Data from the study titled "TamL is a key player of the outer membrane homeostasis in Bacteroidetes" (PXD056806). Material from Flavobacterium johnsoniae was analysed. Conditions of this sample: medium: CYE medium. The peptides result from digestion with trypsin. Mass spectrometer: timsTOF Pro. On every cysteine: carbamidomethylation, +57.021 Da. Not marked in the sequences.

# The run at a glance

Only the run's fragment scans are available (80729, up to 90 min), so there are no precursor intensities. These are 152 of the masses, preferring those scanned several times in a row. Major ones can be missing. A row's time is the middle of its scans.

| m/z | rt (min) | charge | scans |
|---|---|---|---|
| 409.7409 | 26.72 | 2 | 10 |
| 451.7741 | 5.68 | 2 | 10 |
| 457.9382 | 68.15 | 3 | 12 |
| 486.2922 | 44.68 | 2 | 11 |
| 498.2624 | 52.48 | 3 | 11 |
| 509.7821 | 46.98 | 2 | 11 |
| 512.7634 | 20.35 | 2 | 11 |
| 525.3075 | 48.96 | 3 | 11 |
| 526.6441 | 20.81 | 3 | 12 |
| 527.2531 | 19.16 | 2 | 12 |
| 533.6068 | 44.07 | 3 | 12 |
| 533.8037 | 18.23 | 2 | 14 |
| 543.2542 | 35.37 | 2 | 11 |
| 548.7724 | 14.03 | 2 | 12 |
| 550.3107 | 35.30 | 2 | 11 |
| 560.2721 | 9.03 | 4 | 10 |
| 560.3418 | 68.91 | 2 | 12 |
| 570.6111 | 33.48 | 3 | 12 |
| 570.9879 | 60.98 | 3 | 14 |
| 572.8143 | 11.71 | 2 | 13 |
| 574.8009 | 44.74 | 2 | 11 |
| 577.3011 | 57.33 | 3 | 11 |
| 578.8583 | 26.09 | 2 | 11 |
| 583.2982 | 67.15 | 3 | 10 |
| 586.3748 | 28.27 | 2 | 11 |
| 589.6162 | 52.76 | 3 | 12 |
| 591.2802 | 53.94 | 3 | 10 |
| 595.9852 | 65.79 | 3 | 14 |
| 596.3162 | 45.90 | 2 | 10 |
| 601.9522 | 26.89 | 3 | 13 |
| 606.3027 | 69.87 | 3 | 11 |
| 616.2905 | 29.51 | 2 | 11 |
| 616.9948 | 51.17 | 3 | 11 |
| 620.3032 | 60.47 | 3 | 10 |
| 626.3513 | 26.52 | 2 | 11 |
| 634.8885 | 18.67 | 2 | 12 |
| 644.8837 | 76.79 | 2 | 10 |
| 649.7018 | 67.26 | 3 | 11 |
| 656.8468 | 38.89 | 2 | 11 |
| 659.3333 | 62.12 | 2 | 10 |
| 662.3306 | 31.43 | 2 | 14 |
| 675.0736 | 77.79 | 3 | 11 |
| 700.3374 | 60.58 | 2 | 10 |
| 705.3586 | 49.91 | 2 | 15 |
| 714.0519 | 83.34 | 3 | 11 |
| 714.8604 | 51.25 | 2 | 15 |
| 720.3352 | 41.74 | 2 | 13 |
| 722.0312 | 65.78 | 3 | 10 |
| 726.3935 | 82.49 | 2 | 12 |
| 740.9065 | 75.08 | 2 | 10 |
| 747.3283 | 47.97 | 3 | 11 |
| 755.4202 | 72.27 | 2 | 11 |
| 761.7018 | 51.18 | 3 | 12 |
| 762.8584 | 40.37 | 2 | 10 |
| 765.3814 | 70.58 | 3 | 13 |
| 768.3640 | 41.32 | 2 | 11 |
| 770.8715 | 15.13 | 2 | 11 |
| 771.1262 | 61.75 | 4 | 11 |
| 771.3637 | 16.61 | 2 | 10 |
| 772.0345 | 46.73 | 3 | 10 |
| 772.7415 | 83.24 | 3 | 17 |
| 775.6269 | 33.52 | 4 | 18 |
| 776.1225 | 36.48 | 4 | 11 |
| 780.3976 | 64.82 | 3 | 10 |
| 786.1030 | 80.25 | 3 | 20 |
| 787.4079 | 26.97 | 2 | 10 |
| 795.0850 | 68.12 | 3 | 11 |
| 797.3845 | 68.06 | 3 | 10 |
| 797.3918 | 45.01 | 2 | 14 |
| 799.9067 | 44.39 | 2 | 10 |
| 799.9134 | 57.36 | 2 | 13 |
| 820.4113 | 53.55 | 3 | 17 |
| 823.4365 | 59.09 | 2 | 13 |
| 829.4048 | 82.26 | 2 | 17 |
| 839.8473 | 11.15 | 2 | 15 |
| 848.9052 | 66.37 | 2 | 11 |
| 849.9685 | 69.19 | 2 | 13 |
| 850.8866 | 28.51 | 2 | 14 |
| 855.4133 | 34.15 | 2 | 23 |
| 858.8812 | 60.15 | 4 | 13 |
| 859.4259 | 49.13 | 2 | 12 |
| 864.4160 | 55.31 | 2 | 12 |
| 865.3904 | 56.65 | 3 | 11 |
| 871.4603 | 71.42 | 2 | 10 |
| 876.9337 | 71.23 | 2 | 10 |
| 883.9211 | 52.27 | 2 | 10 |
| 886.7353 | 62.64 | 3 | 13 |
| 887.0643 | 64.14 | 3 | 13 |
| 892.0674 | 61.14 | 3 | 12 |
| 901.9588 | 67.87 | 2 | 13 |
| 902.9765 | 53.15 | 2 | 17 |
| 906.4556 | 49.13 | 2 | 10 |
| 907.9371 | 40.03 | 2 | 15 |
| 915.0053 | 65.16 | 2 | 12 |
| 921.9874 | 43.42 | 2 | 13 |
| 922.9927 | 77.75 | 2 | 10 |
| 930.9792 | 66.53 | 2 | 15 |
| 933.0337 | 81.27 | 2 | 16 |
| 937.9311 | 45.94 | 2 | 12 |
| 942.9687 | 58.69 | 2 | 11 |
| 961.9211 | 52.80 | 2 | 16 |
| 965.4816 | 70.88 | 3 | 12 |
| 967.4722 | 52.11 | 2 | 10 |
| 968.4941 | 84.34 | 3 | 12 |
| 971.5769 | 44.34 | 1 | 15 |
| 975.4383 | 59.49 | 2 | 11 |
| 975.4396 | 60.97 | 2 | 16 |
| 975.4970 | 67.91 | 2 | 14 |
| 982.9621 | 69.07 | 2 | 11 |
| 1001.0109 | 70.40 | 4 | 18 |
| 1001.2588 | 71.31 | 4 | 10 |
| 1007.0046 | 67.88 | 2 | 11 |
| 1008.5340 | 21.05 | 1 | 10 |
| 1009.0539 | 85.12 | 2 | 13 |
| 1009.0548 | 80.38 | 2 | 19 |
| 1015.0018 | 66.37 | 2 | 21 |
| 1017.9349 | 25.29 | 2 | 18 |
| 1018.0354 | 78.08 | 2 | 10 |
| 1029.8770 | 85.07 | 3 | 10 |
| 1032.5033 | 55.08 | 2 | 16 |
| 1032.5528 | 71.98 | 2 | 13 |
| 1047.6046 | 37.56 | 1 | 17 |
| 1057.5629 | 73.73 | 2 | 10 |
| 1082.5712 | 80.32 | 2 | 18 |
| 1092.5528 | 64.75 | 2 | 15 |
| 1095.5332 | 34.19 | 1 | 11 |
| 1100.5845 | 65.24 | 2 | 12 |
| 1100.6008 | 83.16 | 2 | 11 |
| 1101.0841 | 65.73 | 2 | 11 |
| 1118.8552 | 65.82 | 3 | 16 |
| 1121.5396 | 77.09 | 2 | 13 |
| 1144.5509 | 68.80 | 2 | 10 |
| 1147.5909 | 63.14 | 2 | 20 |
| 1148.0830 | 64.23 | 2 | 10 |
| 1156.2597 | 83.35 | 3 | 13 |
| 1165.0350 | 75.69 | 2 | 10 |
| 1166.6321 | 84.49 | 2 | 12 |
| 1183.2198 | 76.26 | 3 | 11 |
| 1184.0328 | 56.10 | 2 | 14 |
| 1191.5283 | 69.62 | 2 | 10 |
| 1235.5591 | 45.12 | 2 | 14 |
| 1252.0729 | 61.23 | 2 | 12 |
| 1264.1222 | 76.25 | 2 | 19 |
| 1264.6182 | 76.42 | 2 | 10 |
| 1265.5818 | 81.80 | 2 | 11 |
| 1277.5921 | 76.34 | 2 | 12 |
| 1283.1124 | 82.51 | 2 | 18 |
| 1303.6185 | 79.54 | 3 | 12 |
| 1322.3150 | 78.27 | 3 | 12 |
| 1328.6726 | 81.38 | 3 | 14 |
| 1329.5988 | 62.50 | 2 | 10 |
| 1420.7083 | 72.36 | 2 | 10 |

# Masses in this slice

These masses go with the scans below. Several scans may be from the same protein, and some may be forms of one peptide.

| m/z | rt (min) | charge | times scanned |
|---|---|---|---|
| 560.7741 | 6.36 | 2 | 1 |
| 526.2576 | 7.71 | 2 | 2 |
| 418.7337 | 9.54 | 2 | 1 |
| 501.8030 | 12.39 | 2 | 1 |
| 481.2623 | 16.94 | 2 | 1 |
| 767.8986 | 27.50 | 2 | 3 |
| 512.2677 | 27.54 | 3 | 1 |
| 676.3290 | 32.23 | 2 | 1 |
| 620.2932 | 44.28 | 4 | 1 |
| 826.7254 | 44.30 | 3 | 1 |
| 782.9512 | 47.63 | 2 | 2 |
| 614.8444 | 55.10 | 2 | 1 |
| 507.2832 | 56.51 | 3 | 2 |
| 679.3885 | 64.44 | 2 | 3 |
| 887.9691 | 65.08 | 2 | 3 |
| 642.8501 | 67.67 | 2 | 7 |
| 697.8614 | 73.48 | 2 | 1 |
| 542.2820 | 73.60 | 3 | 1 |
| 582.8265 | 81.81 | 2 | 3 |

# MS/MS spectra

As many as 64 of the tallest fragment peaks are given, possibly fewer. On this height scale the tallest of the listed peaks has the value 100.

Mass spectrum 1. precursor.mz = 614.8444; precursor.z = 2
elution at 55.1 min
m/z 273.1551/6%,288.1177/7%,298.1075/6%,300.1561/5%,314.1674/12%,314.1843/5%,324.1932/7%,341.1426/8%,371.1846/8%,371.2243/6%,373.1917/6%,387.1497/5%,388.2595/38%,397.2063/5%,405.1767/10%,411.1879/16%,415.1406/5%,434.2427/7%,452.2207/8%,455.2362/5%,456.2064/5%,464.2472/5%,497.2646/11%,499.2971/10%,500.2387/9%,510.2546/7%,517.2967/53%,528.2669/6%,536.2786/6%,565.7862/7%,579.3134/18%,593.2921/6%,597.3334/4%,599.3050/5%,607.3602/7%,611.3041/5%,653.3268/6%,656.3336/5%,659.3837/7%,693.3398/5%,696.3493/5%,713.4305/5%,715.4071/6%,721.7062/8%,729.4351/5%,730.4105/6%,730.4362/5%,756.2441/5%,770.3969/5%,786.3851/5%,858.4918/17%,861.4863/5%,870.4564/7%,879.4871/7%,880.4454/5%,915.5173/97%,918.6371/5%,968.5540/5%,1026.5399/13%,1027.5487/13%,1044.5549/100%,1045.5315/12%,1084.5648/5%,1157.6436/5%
Labelled peaks: internal-LEG = 300.1561, b3 = 314.1674, y3-NH3 = 371.2243, y3 = 388.2595, y4-H2O = 499.2971, b5 = 500.2387, y4 = 517.2967, y10 2+ = 579.3134, y7 = 858.4918, y8 = 915.5173, y9-H2O = 1026.5399, y9-NH3 = 1027.5487, y9 = 1044.5549, y10 = 1157.6436
Candidate: ALEGELVEQIK
Probability correct: 0.99
Also possible: -

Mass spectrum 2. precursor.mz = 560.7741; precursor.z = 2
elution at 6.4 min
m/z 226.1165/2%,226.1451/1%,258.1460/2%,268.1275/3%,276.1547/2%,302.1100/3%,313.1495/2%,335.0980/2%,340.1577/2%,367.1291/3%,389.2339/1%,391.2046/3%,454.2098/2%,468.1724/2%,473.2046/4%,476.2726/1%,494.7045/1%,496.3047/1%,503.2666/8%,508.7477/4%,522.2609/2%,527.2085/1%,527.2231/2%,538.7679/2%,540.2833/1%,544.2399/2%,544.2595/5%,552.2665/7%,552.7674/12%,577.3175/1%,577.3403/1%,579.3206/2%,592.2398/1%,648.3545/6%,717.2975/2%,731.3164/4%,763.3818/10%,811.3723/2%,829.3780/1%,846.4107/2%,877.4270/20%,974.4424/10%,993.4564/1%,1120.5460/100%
Labelled peaks: b2-H2O = 226.1165, y2-H2O = 258.1460, y2 = 276.1547, b3-H2O = 340.1577, y3 = 389.2339, b4 = 473.2046, y4 = 476.2726, y9 2+ = 503.2666, b5-NH3 = 527.2085, b5 = 544.2399, precursor-NH3 2+ = 552.2665, y5 = 577.3175, y6 = 648.3545, y7 = 763.3818, y8 = 877.4270, b9 = 974.4424, precursor = 1120.5460
Candidate: DKNDATSLEK
Probability correct: 0.99
Also possible: -

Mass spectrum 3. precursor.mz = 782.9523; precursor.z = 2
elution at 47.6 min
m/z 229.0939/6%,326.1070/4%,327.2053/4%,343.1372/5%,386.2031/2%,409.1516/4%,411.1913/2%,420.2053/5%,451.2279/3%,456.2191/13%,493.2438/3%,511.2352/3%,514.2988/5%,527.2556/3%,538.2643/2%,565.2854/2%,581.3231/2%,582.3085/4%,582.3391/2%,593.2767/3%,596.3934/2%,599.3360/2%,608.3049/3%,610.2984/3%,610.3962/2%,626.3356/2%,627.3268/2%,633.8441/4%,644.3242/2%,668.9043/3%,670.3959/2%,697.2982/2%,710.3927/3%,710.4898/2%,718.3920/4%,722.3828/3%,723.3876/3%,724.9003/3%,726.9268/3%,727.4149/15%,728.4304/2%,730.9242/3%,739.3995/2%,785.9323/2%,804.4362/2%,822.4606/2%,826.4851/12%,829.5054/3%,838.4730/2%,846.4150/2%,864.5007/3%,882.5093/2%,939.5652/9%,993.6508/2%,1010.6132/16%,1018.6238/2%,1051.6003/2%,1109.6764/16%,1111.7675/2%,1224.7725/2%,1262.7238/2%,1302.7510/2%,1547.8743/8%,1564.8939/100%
Labelled peaks: b2 = 229.0939, b3-NH3 = 326.1070, b3 = 343.1372, b4 = 456.2191, y5 = 514.2988, b5-NH3 = 538.2643, b6-H2O = 608.3049, b6 = 626.3356, y13 2+ = 668.9043, y6 = 670.3959, y7-NH3 = 710.3927, b7-NH3 = 722.3828, y7 = 727.4149, b7 = 739.3995, y8 = 826.4851, b8 = 838.4730, y9 = 939.5652, y10 = 1010.6132, b10 = 1051.6003, y11 = 1109.6764, precursor = 1564.8939
Candidate: NNNIVAIVGRPNVGK
Probability correct: 0.99
Also possible: -

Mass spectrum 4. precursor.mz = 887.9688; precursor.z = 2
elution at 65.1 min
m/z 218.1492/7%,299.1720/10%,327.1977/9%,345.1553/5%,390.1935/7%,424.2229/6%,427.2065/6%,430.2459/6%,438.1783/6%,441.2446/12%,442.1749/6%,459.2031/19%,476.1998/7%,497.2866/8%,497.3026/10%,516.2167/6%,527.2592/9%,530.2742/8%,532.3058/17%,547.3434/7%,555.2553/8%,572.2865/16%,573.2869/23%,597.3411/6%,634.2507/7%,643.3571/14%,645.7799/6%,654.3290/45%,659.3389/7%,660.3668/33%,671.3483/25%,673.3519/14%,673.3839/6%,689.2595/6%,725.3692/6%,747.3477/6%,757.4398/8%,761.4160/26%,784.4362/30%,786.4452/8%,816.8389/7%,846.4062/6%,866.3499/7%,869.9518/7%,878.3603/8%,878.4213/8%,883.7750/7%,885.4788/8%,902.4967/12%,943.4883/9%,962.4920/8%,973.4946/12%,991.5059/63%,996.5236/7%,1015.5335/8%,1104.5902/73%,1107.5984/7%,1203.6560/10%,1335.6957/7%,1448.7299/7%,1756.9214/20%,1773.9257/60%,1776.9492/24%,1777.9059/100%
Labelled peaks: y2 = 218.1492, internal-ALN = 299.1720, b4 = 327.1977, internal-NMV = 345.1553, b5-NH3 = 424.2229, b5 = 441.2446, y6 = 532.3058, b6-NH3 = 555.2553, b6 = 572.2865, a7 = 643.3571, b7-NH3 = 654.3290, y14-NH3 2+ = 659.3389, y8 = 660.3668, b7 = 671.3483, y9 = 761.4160, b8 = 784.4362, b9 = 885.4788, y11-H2O = 973.4946, y11 = 991.5059, b10-H2O = 996.5236, y12 = 1104.5902, y13 = 1203.6560, y15 = 1448.7299
Candidate: AAALNMVITETGAGSAVAK
Probability correct: 0.99
Also possible: -

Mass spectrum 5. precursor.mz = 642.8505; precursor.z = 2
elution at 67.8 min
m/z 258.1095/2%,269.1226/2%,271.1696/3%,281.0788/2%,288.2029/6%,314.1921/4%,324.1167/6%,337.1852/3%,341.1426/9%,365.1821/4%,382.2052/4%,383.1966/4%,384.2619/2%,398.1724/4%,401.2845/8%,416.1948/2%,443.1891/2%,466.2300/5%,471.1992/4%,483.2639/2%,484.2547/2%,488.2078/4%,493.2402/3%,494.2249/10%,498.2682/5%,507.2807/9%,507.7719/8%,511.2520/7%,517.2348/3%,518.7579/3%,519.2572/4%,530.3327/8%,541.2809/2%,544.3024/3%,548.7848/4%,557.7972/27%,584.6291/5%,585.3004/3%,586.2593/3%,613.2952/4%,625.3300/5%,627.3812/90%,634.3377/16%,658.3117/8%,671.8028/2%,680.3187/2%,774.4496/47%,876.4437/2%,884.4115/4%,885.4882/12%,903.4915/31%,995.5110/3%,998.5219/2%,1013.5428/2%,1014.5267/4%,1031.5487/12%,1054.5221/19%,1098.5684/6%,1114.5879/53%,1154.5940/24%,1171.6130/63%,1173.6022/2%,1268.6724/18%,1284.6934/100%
Labelled peaks: y2 = 288.2029, y3-NH3 = 384.2619, y3 = 401.2845, y4 = 530.3327, y5 = 627.3812, precursor-NH3 2+ = 634.3377, b7 = 658.3117, b9 = 884.4115
Candidate: TAAADDLPEIIR
Probability correct: 0.75
Also possible: -

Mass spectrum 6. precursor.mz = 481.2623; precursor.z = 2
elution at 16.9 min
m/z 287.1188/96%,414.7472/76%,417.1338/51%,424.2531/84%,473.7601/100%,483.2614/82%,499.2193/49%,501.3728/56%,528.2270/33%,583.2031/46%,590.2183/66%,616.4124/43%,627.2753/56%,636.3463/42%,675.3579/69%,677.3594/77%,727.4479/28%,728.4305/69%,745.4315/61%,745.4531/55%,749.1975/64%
Labelled peaks: y7-H2O 2+ = 414.7472, y4 = 501.3728, y5 = 616.4124, y6-H2O = 727.4479, y6-NH3 = 728.4305, y6 = 745.4531
Candidate: DTEDLKIK
Probability correct: 0.90
Also possible: -

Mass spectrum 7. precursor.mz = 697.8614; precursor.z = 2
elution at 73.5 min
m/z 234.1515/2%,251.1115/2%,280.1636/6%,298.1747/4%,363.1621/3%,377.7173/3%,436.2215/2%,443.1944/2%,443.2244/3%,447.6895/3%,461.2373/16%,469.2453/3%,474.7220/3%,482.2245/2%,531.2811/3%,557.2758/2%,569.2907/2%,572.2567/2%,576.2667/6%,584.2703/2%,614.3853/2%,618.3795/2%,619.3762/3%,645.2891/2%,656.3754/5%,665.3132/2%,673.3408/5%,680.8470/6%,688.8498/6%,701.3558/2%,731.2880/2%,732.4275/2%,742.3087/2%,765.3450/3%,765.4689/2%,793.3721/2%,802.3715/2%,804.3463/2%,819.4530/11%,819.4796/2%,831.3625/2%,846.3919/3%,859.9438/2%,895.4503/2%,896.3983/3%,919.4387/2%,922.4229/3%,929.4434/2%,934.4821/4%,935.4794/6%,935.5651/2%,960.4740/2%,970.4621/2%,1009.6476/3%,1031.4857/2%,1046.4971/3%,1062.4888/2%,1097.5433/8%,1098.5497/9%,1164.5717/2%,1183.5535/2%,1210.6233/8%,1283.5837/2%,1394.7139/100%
Labelled peaks: b3-H2O = 280.1636, b3 = 298.1747, b4-H2O = 443.2244, b4 = 461.2373, b5 = 576.2667, y6 = 618.3795, b6-H2O = 645.2891, precursor-H2O 2+ = 688.8498, y7 = 732.4275, y8 = 819.4530, y9 = 934.4821, y10 = 1097.5433, y10 iso1 = 1098.5497, y11 = 1210.6233, precursor = 1394.7139
Candidate: PSIYDSNATIVSK
Probability correct: 0.99
Also possible: -

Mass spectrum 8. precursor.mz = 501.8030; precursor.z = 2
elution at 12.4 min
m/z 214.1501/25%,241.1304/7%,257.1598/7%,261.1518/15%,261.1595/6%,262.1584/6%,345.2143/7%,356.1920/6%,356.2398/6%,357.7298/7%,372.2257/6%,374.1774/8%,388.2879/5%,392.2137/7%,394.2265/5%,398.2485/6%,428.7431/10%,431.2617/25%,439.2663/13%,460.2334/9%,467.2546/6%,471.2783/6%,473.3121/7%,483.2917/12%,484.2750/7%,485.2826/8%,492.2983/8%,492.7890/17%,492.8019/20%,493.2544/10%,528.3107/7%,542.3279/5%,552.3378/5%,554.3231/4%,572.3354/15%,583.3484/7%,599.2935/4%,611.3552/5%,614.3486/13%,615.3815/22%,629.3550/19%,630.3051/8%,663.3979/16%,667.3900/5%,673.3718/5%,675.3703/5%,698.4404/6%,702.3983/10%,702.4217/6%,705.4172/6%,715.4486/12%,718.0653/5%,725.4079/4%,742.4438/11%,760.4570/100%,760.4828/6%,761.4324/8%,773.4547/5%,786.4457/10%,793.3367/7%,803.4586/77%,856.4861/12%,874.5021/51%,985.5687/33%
Labelled peaks: y2 = 261.1595, internal-AGIN = 356.1920, b9 2+ = 428.7431, y4 = 431.2617, b5-H2O = 483.2917, b5-NH3 = 484.2750, precursor-H2O 2+ = 492.8019, b6-H2O = 554.3231, b6 = 572.3354, b7-H2O = 611.3552, y6 = 615.3815, b7 = 629.3550, y7 = 702.4217, b8-NH3 = 725.4079, b8 = 742.4438, y8-NH3 = 786.4457, y8 = 803.4586, b9 = 856.4861, y9 = 874.5021
Candidate: KATSIAGINK
Probability correct: 0.99
Also possible: -

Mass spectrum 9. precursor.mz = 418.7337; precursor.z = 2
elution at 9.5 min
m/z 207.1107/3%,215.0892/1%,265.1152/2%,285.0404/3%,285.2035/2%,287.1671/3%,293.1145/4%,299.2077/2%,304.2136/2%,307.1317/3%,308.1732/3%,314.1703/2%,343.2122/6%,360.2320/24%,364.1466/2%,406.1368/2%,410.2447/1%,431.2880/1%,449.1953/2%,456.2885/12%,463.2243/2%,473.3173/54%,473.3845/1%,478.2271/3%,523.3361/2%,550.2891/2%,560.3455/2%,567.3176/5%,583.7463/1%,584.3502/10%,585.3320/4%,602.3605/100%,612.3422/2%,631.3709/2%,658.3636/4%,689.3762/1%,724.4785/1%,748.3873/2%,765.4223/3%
Labelled peaks: a2 = 207.1107, internal-YE-CO = 265.1152, y2-H2O = 285.2035, internal-YE = 293.1145, internal-LGK = 299.2077, y3-NH3 = 343.2122, y3 = 360.2320, b3 = 364.1466, y4-NH3 = 456.2885, y4 = 473.3173, y5-H2O = 584.3502, y5-NH3 = 585.3320, y5 = 602.3605, y6-NH3 = 748.3873, y6 = 765.4223
Candidate: AYELGKR
Probability correct: 0.99
Also possible: -

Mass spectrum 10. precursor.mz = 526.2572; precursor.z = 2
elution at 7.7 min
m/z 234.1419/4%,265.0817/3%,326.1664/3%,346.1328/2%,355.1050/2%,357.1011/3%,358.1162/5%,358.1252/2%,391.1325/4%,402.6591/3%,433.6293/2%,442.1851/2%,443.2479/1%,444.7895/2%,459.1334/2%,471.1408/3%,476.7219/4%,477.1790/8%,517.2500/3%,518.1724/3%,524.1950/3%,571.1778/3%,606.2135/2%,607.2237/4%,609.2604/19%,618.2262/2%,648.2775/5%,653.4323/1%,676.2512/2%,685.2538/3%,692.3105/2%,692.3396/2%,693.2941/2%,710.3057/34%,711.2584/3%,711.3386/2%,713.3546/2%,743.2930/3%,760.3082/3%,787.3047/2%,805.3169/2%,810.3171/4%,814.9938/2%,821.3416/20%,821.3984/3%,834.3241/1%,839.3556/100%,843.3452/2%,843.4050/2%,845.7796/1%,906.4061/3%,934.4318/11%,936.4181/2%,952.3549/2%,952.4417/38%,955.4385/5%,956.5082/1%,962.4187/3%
Labelled peaks: y2 = 234.1419, b4 = 443.2479, y8 2+ = 476.7219, precursor-H2O 2+ = 517.2500, y5 = 609.2604, y6-H2O = 692.3105, y6-NH3 = 693.2941, y6 = 710.3057, y7-H2O = 821.3416, y7 = 839.3556, y8-H2O = 934.4318, y8 = 952.4417
Candidate: VLETCNTSK
Probability correct: 0.99
Also possible: -

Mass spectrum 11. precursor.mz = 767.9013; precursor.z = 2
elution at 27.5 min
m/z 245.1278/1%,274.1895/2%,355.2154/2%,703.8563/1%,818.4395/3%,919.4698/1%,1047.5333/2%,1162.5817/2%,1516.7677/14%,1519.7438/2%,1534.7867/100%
Labelled peaks: y2 = 274.1895, b3-H2O = 355.2154, y12 2+ = 703.8563, y7 = 818.4395, y10 = 1162.5817
Candidate: KPFNETEVTQSVR
Probability correct: 0.90
Also possible: -

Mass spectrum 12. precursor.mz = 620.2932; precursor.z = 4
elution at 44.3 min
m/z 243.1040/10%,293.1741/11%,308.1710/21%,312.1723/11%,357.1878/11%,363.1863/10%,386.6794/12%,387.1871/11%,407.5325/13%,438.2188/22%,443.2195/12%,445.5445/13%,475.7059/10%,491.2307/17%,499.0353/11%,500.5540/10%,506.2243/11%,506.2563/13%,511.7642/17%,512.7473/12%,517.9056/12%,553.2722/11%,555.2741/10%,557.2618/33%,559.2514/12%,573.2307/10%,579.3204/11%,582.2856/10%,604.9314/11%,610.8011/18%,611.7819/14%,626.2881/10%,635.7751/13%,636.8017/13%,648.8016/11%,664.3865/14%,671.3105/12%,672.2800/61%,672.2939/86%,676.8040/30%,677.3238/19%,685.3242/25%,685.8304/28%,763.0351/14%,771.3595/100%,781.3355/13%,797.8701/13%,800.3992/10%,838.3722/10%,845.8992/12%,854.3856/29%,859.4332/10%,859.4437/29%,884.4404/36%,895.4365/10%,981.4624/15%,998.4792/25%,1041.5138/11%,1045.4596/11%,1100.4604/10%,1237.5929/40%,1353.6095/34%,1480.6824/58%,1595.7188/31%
Labelled peaks: b3 = 308.1710, y2 = 312.1723, y3 = 443.2195, y8-NH3 2+ = 491.2307, b9 2+ = 511.7642, b10-H2O 2+ = 553.2722, y4 = 557.2618, y5 = 672.2939, b12 2+ = 676.8040, y6 = 771.3595, b14 2+ = 797.8701, y14 2+ = 845.8992, b8 = 859.4437, y7 = 884.4404, b16-NH3 2+ = 895.4365, y8-NH3 = 981.4624, y8 = 998.4792, b11 = 1237.5929, b13 = 1480.6824
Candidate: GHLETIHAYTNDQNLVDNMHR
Probability correct: 0.99
Also possible: -

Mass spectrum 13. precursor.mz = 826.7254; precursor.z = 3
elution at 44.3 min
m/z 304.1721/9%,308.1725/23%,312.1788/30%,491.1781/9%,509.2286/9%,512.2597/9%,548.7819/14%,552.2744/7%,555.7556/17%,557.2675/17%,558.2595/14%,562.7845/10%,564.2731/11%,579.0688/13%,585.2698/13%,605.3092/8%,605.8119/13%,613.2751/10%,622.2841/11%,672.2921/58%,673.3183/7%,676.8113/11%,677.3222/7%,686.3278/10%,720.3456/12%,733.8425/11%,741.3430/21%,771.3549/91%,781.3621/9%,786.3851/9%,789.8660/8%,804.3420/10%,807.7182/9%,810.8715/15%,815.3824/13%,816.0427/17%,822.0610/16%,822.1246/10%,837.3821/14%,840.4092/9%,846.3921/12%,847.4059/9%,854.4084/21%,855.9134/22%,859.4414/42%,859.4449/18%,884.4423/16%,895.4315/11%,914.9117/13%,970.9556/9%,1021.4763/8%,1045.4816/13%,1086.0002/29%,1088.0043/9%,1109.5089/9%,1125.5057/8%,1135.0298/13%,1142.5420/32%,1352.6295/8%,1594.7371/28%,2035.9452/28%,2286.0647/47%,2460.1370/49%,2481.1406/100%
Same neutral mass as scan 12, at another charge and at about the same time. Shared peaks include scan 12's b3, b8, b12 2+, y2, y4, y5, y6 and y7.
Labelled peaks: b3 = 308.1725, y2 = 312.1788, y4 = 557.2675, y5 = 672.2921, b12 2+ = 676.8113, y6 = 771.3549, y20 3+ = 807.7182, y14-NH3 2+ = 837.3821, b15 2+ = 854.4084, b8 = 859.4414, y7 = 884.4423, b16-NH3 2+ = 895.4315, y16 2+ = 970.9556, y17 2+ = 1021.4763, y18 2+ = 1086.0002, y9-NH3 = 1109.5089, y19 2+ = 1142.5420, b12 = 1352.6295, b14 = 1594.7371, b18 = 2035.9452, b20-H2O = 2286.0647
Candidate: GHLETIHAYTNDQNLVDNMHR
Probability correct: 0.99
Also possible: -

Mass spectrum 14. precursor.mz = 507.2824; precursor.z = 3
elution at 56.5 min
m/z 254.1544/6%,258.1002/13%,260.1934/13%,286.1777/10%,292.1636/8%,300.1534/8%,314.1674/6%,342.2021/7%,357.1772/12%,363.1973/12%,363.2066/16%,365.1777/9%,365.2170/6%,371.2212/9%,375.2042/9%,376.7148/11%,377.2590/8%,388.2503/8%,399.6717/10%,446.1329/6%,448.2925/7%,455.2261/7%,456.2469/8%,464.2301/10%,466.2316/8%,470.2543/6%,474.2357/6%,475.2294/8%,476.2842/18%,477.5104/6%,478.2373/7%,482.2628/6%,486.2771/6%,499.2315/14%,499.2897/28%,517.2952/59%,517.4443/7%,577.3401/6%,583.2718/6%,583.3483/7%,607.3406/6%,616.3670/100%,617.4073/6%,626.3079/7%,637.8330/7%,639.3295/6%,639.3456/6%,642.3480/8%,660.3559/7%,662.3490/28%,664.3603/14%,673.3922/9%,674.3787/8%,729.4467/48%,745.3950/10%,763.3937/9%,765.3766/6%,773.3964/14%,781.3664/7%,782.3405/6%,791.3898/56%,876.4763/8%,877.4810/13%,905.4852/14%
Relative to scan 1, this peptide measures about 291.15 Da heavier. The peaks in common include that scan's y3 and y4. Moved by the same mass: that scan's b5 to 791.3898 (b7 here).
Labelled peaks: y2 = 260.1934, b2 = 292.1636, internal-LEG = 300.1534, internal-ALE = 314.1674, internal-ELV = 342.2021, internal-VEQ = 357.1772, b3 = 363.1973, y3-NH3 = 371.2212, y3 = 388.2503, a4 = 448.2925, b4 = 476.2842, y4-H2O = 499.2897, y4 = 517.2952, y5 = 616.3670, b6 = 662.3490, y6 = 729.4467, a7 = 763.3937, b7 = 791.3898
Candidate: KYALEGELVEQIK
Probability correct: 0.99
Also possible: -

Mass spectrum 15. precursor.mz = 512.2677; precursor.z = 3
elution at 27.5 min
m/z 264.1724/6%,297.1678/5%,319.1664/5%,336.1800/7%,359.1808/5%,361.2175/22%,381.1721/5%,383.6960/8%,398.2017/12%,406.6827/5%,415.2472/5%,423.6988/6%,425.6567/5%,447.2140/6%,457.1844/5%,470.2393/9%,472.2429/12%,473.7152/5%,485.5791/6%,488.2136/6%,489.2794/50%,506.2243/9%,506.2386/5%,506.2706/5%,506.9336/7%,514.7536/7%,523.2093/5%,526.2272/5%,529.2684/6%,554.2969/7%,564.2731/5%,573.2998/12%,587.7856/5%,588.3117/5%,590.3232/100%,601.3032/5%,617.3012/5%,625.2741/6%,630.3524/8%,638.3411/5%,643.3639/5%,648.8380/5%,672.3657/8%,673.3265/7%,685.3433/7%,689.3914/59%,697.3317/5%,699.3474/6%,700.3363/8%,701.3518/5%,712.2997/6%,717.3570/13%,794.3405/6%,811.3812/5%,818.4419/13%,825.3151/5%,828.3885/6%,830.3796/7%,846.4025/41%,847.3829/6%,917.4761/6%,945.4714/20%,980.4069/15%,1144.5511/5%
Labelled peaks: b6 2+ = 359.1808, y3 = 361.2175, b7 2+ = 423.6988, b4-NH3 = 470.2393, y4-NH3 = 472.2429, internal-PFNE = 488.2136, y4 = 489.2794, precursor-H2O 3+ = 506.2706, b9-H2O 2+ = 514.7536, y5-NH3 = 573.2998, b10 2+ = 587.7856, y5 = 590.3232, y6-NH3 = 672.3657, y6 = 689.3914, b6-H2O = 699.3474, b6-NH3 = 700.3363, b6 = 717.3570, y7 = 818.4419, b7-H2O = 828.3885, b7 = 846.4025, a8 = 917.4761, b8 = 945.4714, y10-H2O = 1144.5511
Candidate: KPFNETEVTQSVR
Probability correct: 0.90
Also possible: -

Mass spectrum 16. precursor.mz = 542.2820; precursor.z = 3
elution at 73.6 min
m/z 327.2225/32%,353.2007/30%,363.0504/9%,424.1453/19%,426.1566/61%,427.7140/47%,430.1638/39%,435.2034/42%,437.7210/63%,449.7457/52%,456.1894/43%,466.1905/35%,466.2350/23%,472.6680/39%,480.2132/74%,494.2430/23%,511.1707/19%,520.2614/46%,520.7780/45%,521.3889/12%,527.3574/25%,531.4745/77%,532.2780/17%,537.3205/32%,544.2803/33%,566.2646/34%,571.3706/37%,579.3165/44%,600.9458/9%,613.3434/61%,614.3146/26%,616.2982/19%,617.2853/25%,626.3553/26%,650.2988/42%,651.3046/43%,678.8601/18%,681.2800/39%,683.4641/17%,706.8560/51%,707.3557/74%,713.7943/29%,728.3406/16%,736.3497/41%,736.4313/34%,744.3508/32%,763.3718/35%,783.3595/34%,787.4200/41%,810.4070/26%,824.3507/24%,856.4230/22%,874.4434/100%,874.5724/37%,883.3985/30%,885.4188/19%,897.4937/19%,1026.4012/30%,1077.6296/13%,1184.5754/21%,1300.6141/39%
Labelled peaks: y8 2+ = 437.7210, y4 = 466.2350, y5 = 579.3165, y11 2+ = 650.2988, y12 2+ = 706.8560, y12 2+ iso1 = 707.3557, y7 = 787.4200, y8-H2O = 856.4230, y8 = 874.4434, y10 = 1184.5754
Candidate: VLIDFYSAHLDGFK
Probability correct: 0.99
Also possible: -

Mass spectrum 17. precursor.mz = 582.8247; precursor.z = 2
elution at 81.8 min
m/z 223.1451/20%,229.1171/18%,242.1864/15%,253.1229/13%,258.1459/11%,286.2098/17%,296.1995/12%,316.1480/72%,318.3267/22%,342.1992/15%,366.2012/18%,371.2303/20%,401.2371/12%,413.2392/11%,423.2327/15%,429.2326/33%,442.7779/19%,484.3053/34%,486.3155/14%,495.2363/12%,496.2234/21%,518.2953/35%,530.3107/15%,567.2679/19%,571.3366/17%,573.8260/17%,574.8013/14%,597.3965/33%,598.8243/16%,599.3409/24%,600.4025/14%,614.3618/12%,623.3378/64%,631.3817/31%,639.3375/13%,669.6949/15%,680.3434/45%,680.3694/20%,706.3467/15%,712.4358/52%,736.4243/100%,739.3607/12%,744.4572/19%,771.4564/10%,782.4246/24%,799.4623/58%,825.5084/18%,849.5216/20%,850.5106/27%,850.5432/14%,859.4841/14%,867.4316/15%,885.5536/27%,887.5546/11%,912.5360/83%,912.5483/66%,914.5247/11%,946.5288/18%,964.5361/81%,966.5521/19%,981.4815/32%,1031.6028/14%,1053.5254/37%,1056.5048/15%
Labelled peaks: y2 = 253.1229, b3 = 316.1480, internal-LDI = 342.1992, y3 = 366.2012, internal-LKE = 371.2303, a4 = 401.2371, b4 = 429.2326, y4 = 495.2363, internal-KEIF = 518.2953, b9 2+ = 530.3107, precursor-H2O 2+ = 573.8260, y5 = 623.3378, y6 = 736.4243, a7 = 771.4564, b7-NH3 = 782.4246, b7 = 799.4623, y7 = 849.5216, b8 = 912.5360, y8-H2O = 946.5288, y8 = 964.5361
Candidate: SLDILKEIFS
Probability correct: 0.90
Also possible: -

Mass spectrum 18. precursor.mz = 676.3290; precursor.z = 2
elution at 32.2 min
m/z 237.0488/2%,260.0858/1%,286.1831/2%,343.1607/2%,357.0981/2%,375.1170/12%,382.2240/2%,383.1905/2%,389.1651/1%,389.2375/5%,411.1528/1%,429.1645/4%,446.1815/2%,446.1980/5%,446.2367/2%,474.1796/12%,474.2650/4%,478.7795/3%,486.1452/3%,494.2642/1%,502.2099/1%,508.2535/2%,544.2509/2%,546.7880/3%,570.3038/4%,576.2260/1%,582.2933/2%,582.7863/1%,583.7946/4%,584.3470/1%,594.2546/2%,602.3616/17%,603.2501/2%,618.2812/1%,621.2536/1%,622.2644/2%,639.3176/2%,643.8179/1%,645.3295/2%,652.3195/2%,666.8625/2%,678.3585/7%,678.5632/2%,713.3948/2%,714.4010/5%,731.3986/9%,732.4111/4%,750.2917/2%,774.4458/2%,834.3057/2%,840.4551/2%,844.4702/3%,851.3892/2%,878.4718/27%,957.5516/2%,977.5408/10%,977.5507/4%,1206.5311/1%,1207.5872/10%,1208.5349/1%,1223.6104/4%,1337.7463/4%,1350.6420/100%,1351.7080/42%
Labelled peaks: b3 = 260.0858, y2-NH3 = 286.1831, b4-H2O = 357.0981, b4 = 375.1170, b5 = 474.1796, y9 2+ = 546.7880, y5-H2O = 584.3470, y5 = 602.3616, b6-H2O = 603.2501, b6 = 621.2536, y6-H2O = 713.3948, y6 = 731.3986, b7 = 750.2917, y7 = 878.4718, y8 = 977.5408, y10 = 1207.5872
Candidate: GSDDVFEGEIRK
Probability correct: 0.99
Also possible: -

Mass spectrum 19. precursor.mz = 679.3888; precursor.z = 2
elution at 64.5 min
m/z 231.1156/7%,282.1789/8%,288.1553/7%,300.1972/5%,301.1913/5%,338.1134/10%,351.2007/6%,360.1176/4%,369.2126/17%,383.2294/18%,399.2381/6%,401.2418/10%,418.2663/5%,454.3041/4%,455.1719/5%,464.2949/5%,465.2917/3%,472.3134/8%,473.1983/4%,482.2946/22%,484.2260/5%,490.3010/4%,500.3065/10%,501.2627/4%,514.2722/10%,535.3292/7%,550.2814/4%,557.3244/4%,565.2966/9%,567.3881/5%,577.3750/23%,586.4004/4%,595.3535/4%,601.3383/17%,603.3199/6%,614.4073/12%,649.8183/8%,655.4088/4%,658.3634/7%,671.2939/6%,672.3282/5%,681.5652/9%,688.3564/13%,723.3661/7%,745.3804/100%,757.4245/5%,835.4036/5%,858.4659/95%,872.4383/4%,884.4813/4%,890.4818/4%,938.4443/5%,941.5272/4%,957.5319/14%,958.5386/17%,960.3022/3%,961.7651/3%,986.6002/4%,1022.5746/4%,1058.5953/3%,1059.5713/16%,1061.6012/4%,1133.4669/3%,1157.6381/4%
Labelled peaks: b3-H2O = 282.1789, internal-SVT = 288.1553, b3 = 300.1972, b4-H2O = 383.2294, b4 = 401.2418, a5 = 472.3134, b5-H2O = 482.2946, b5 = 500.3065, y5 = 601.3383, y6 = 688.3564, y7 = 745.3804, y8 = 858.4659, y9 = 957.5319, y10 = 1058.5953, y11 = 1157.6381
Candidate: LSVTVIGSPITDR
Probability correct: 0.99
Also possible: -

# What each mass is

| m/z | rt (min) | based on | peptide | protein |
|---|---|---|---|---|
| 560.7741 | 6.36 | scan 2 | DKNDATSLEK | Glyceraldehyde-3-phosphate dehydrogenase (A0A1M5JR67) |
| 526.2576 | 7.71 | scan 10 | VLETCNTSK | Hypothetical lipoprotein (A5FG54) |
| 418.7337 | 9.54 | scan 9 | AYELGKR | Hypothetical lipoprotein (A5FG54) |
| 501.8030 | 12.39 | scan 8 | KATSIAGINK | Glyceraldehyde-3-phosphate dehydrogenase (A0A1M5JR67) |
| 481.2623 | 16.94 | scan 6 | DTEDLKIK | Hypothetical lipoprotein (A5FG54) |
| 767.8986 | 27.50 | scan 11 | KPFNETEVTQSVR | Hypothetical lipoprotein (A5FG54) |
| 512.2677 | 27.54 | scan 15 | KPFNETEVTQSVR | Hypothetical lipoprotein (A5FG54) |
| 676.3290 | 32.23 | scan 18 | GSDDVFEGEIRK | der |
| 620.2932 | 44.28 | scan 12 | GHLETIHAYTNDQNLVDNMHR | Glyceraldehyde-3-phosphate dehydrogenase (A0A1M5JR67) |
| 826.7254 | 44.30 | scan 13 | GHLETIHAYTNDQNLVDNMHR | Glyceraldehyde-3-phosphate dehydrogenase (A0A1M5JR67) |
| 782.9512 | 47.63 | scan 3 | NNNIVAIVGRPNVGK | der |
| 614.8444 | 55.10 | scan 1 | ALEGELVEQIK | Glyceraldehyde-3-phosphate dehydrogenase (A0A1M5JR67) |
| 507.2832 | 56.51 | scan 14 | KYALEGELVEQIK | Glyceraldehyde-3-phosphate dehydrogenase (A0A1M5JR67) |
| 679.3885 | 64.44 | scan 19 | LSVTVIGSPITDR | 6-carboxy-5,6,7,8-tetrahydropterin synthase (A0A1M5TFQ4) |
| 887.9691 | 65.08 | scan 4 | AAALNMVITETGAGSAVAK | Glyceraldehyde-3-phosphate dehydrogenase (A0A1M5JR67) |
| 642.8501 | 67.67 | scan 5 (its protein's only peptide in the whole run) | TAAADDLPEIIR (uncertain) | Ribosomal protein S18 acetylase RimI (A0A1M5VV37), if the peptide is right (rests on one peptide) |
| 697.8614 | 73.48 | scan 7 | PSIYDSNATIVSK | Glyceraldehyde-3-phosphate dehydrogenase (A0A1M5JR67) |
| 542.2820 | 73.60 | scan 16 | VLIDFYSAHLDGFK | recO |
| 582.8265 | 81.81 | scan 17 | SLDILKEIFS | recO |

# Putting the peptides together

- Scans 1, 2, 4, 7, 8, 12, 13 and 14: 7 peptides of Glyceraldehyde-3-phosphate dehydrogenase (SAMN05444388_102659, A0A1M5JR67). These scans cover residues 167-176, 313-333, 340-358, 390-399, 403-415 and 433-445 of its 482 residues.
- Scans 3 and 18: 2 peptides of GTPase Der (der, A5FIR0). These scans cover residues 2-16 and 64-75 of its 437 residues.
- Scans 6, 9, 10, 11 and 15: 4 peptides of Hypothetical lipoprotein (Fjoh_2799, A5FG54). These scans cover residues 27-34, 49-64 and 66-78 of its 161 residues.
- Scans 16 and 17: 2 peptides of DNA repair protein RecO (recO, A5FM31). These scans cover residues 211-224 and 228-237 of its 237 residues.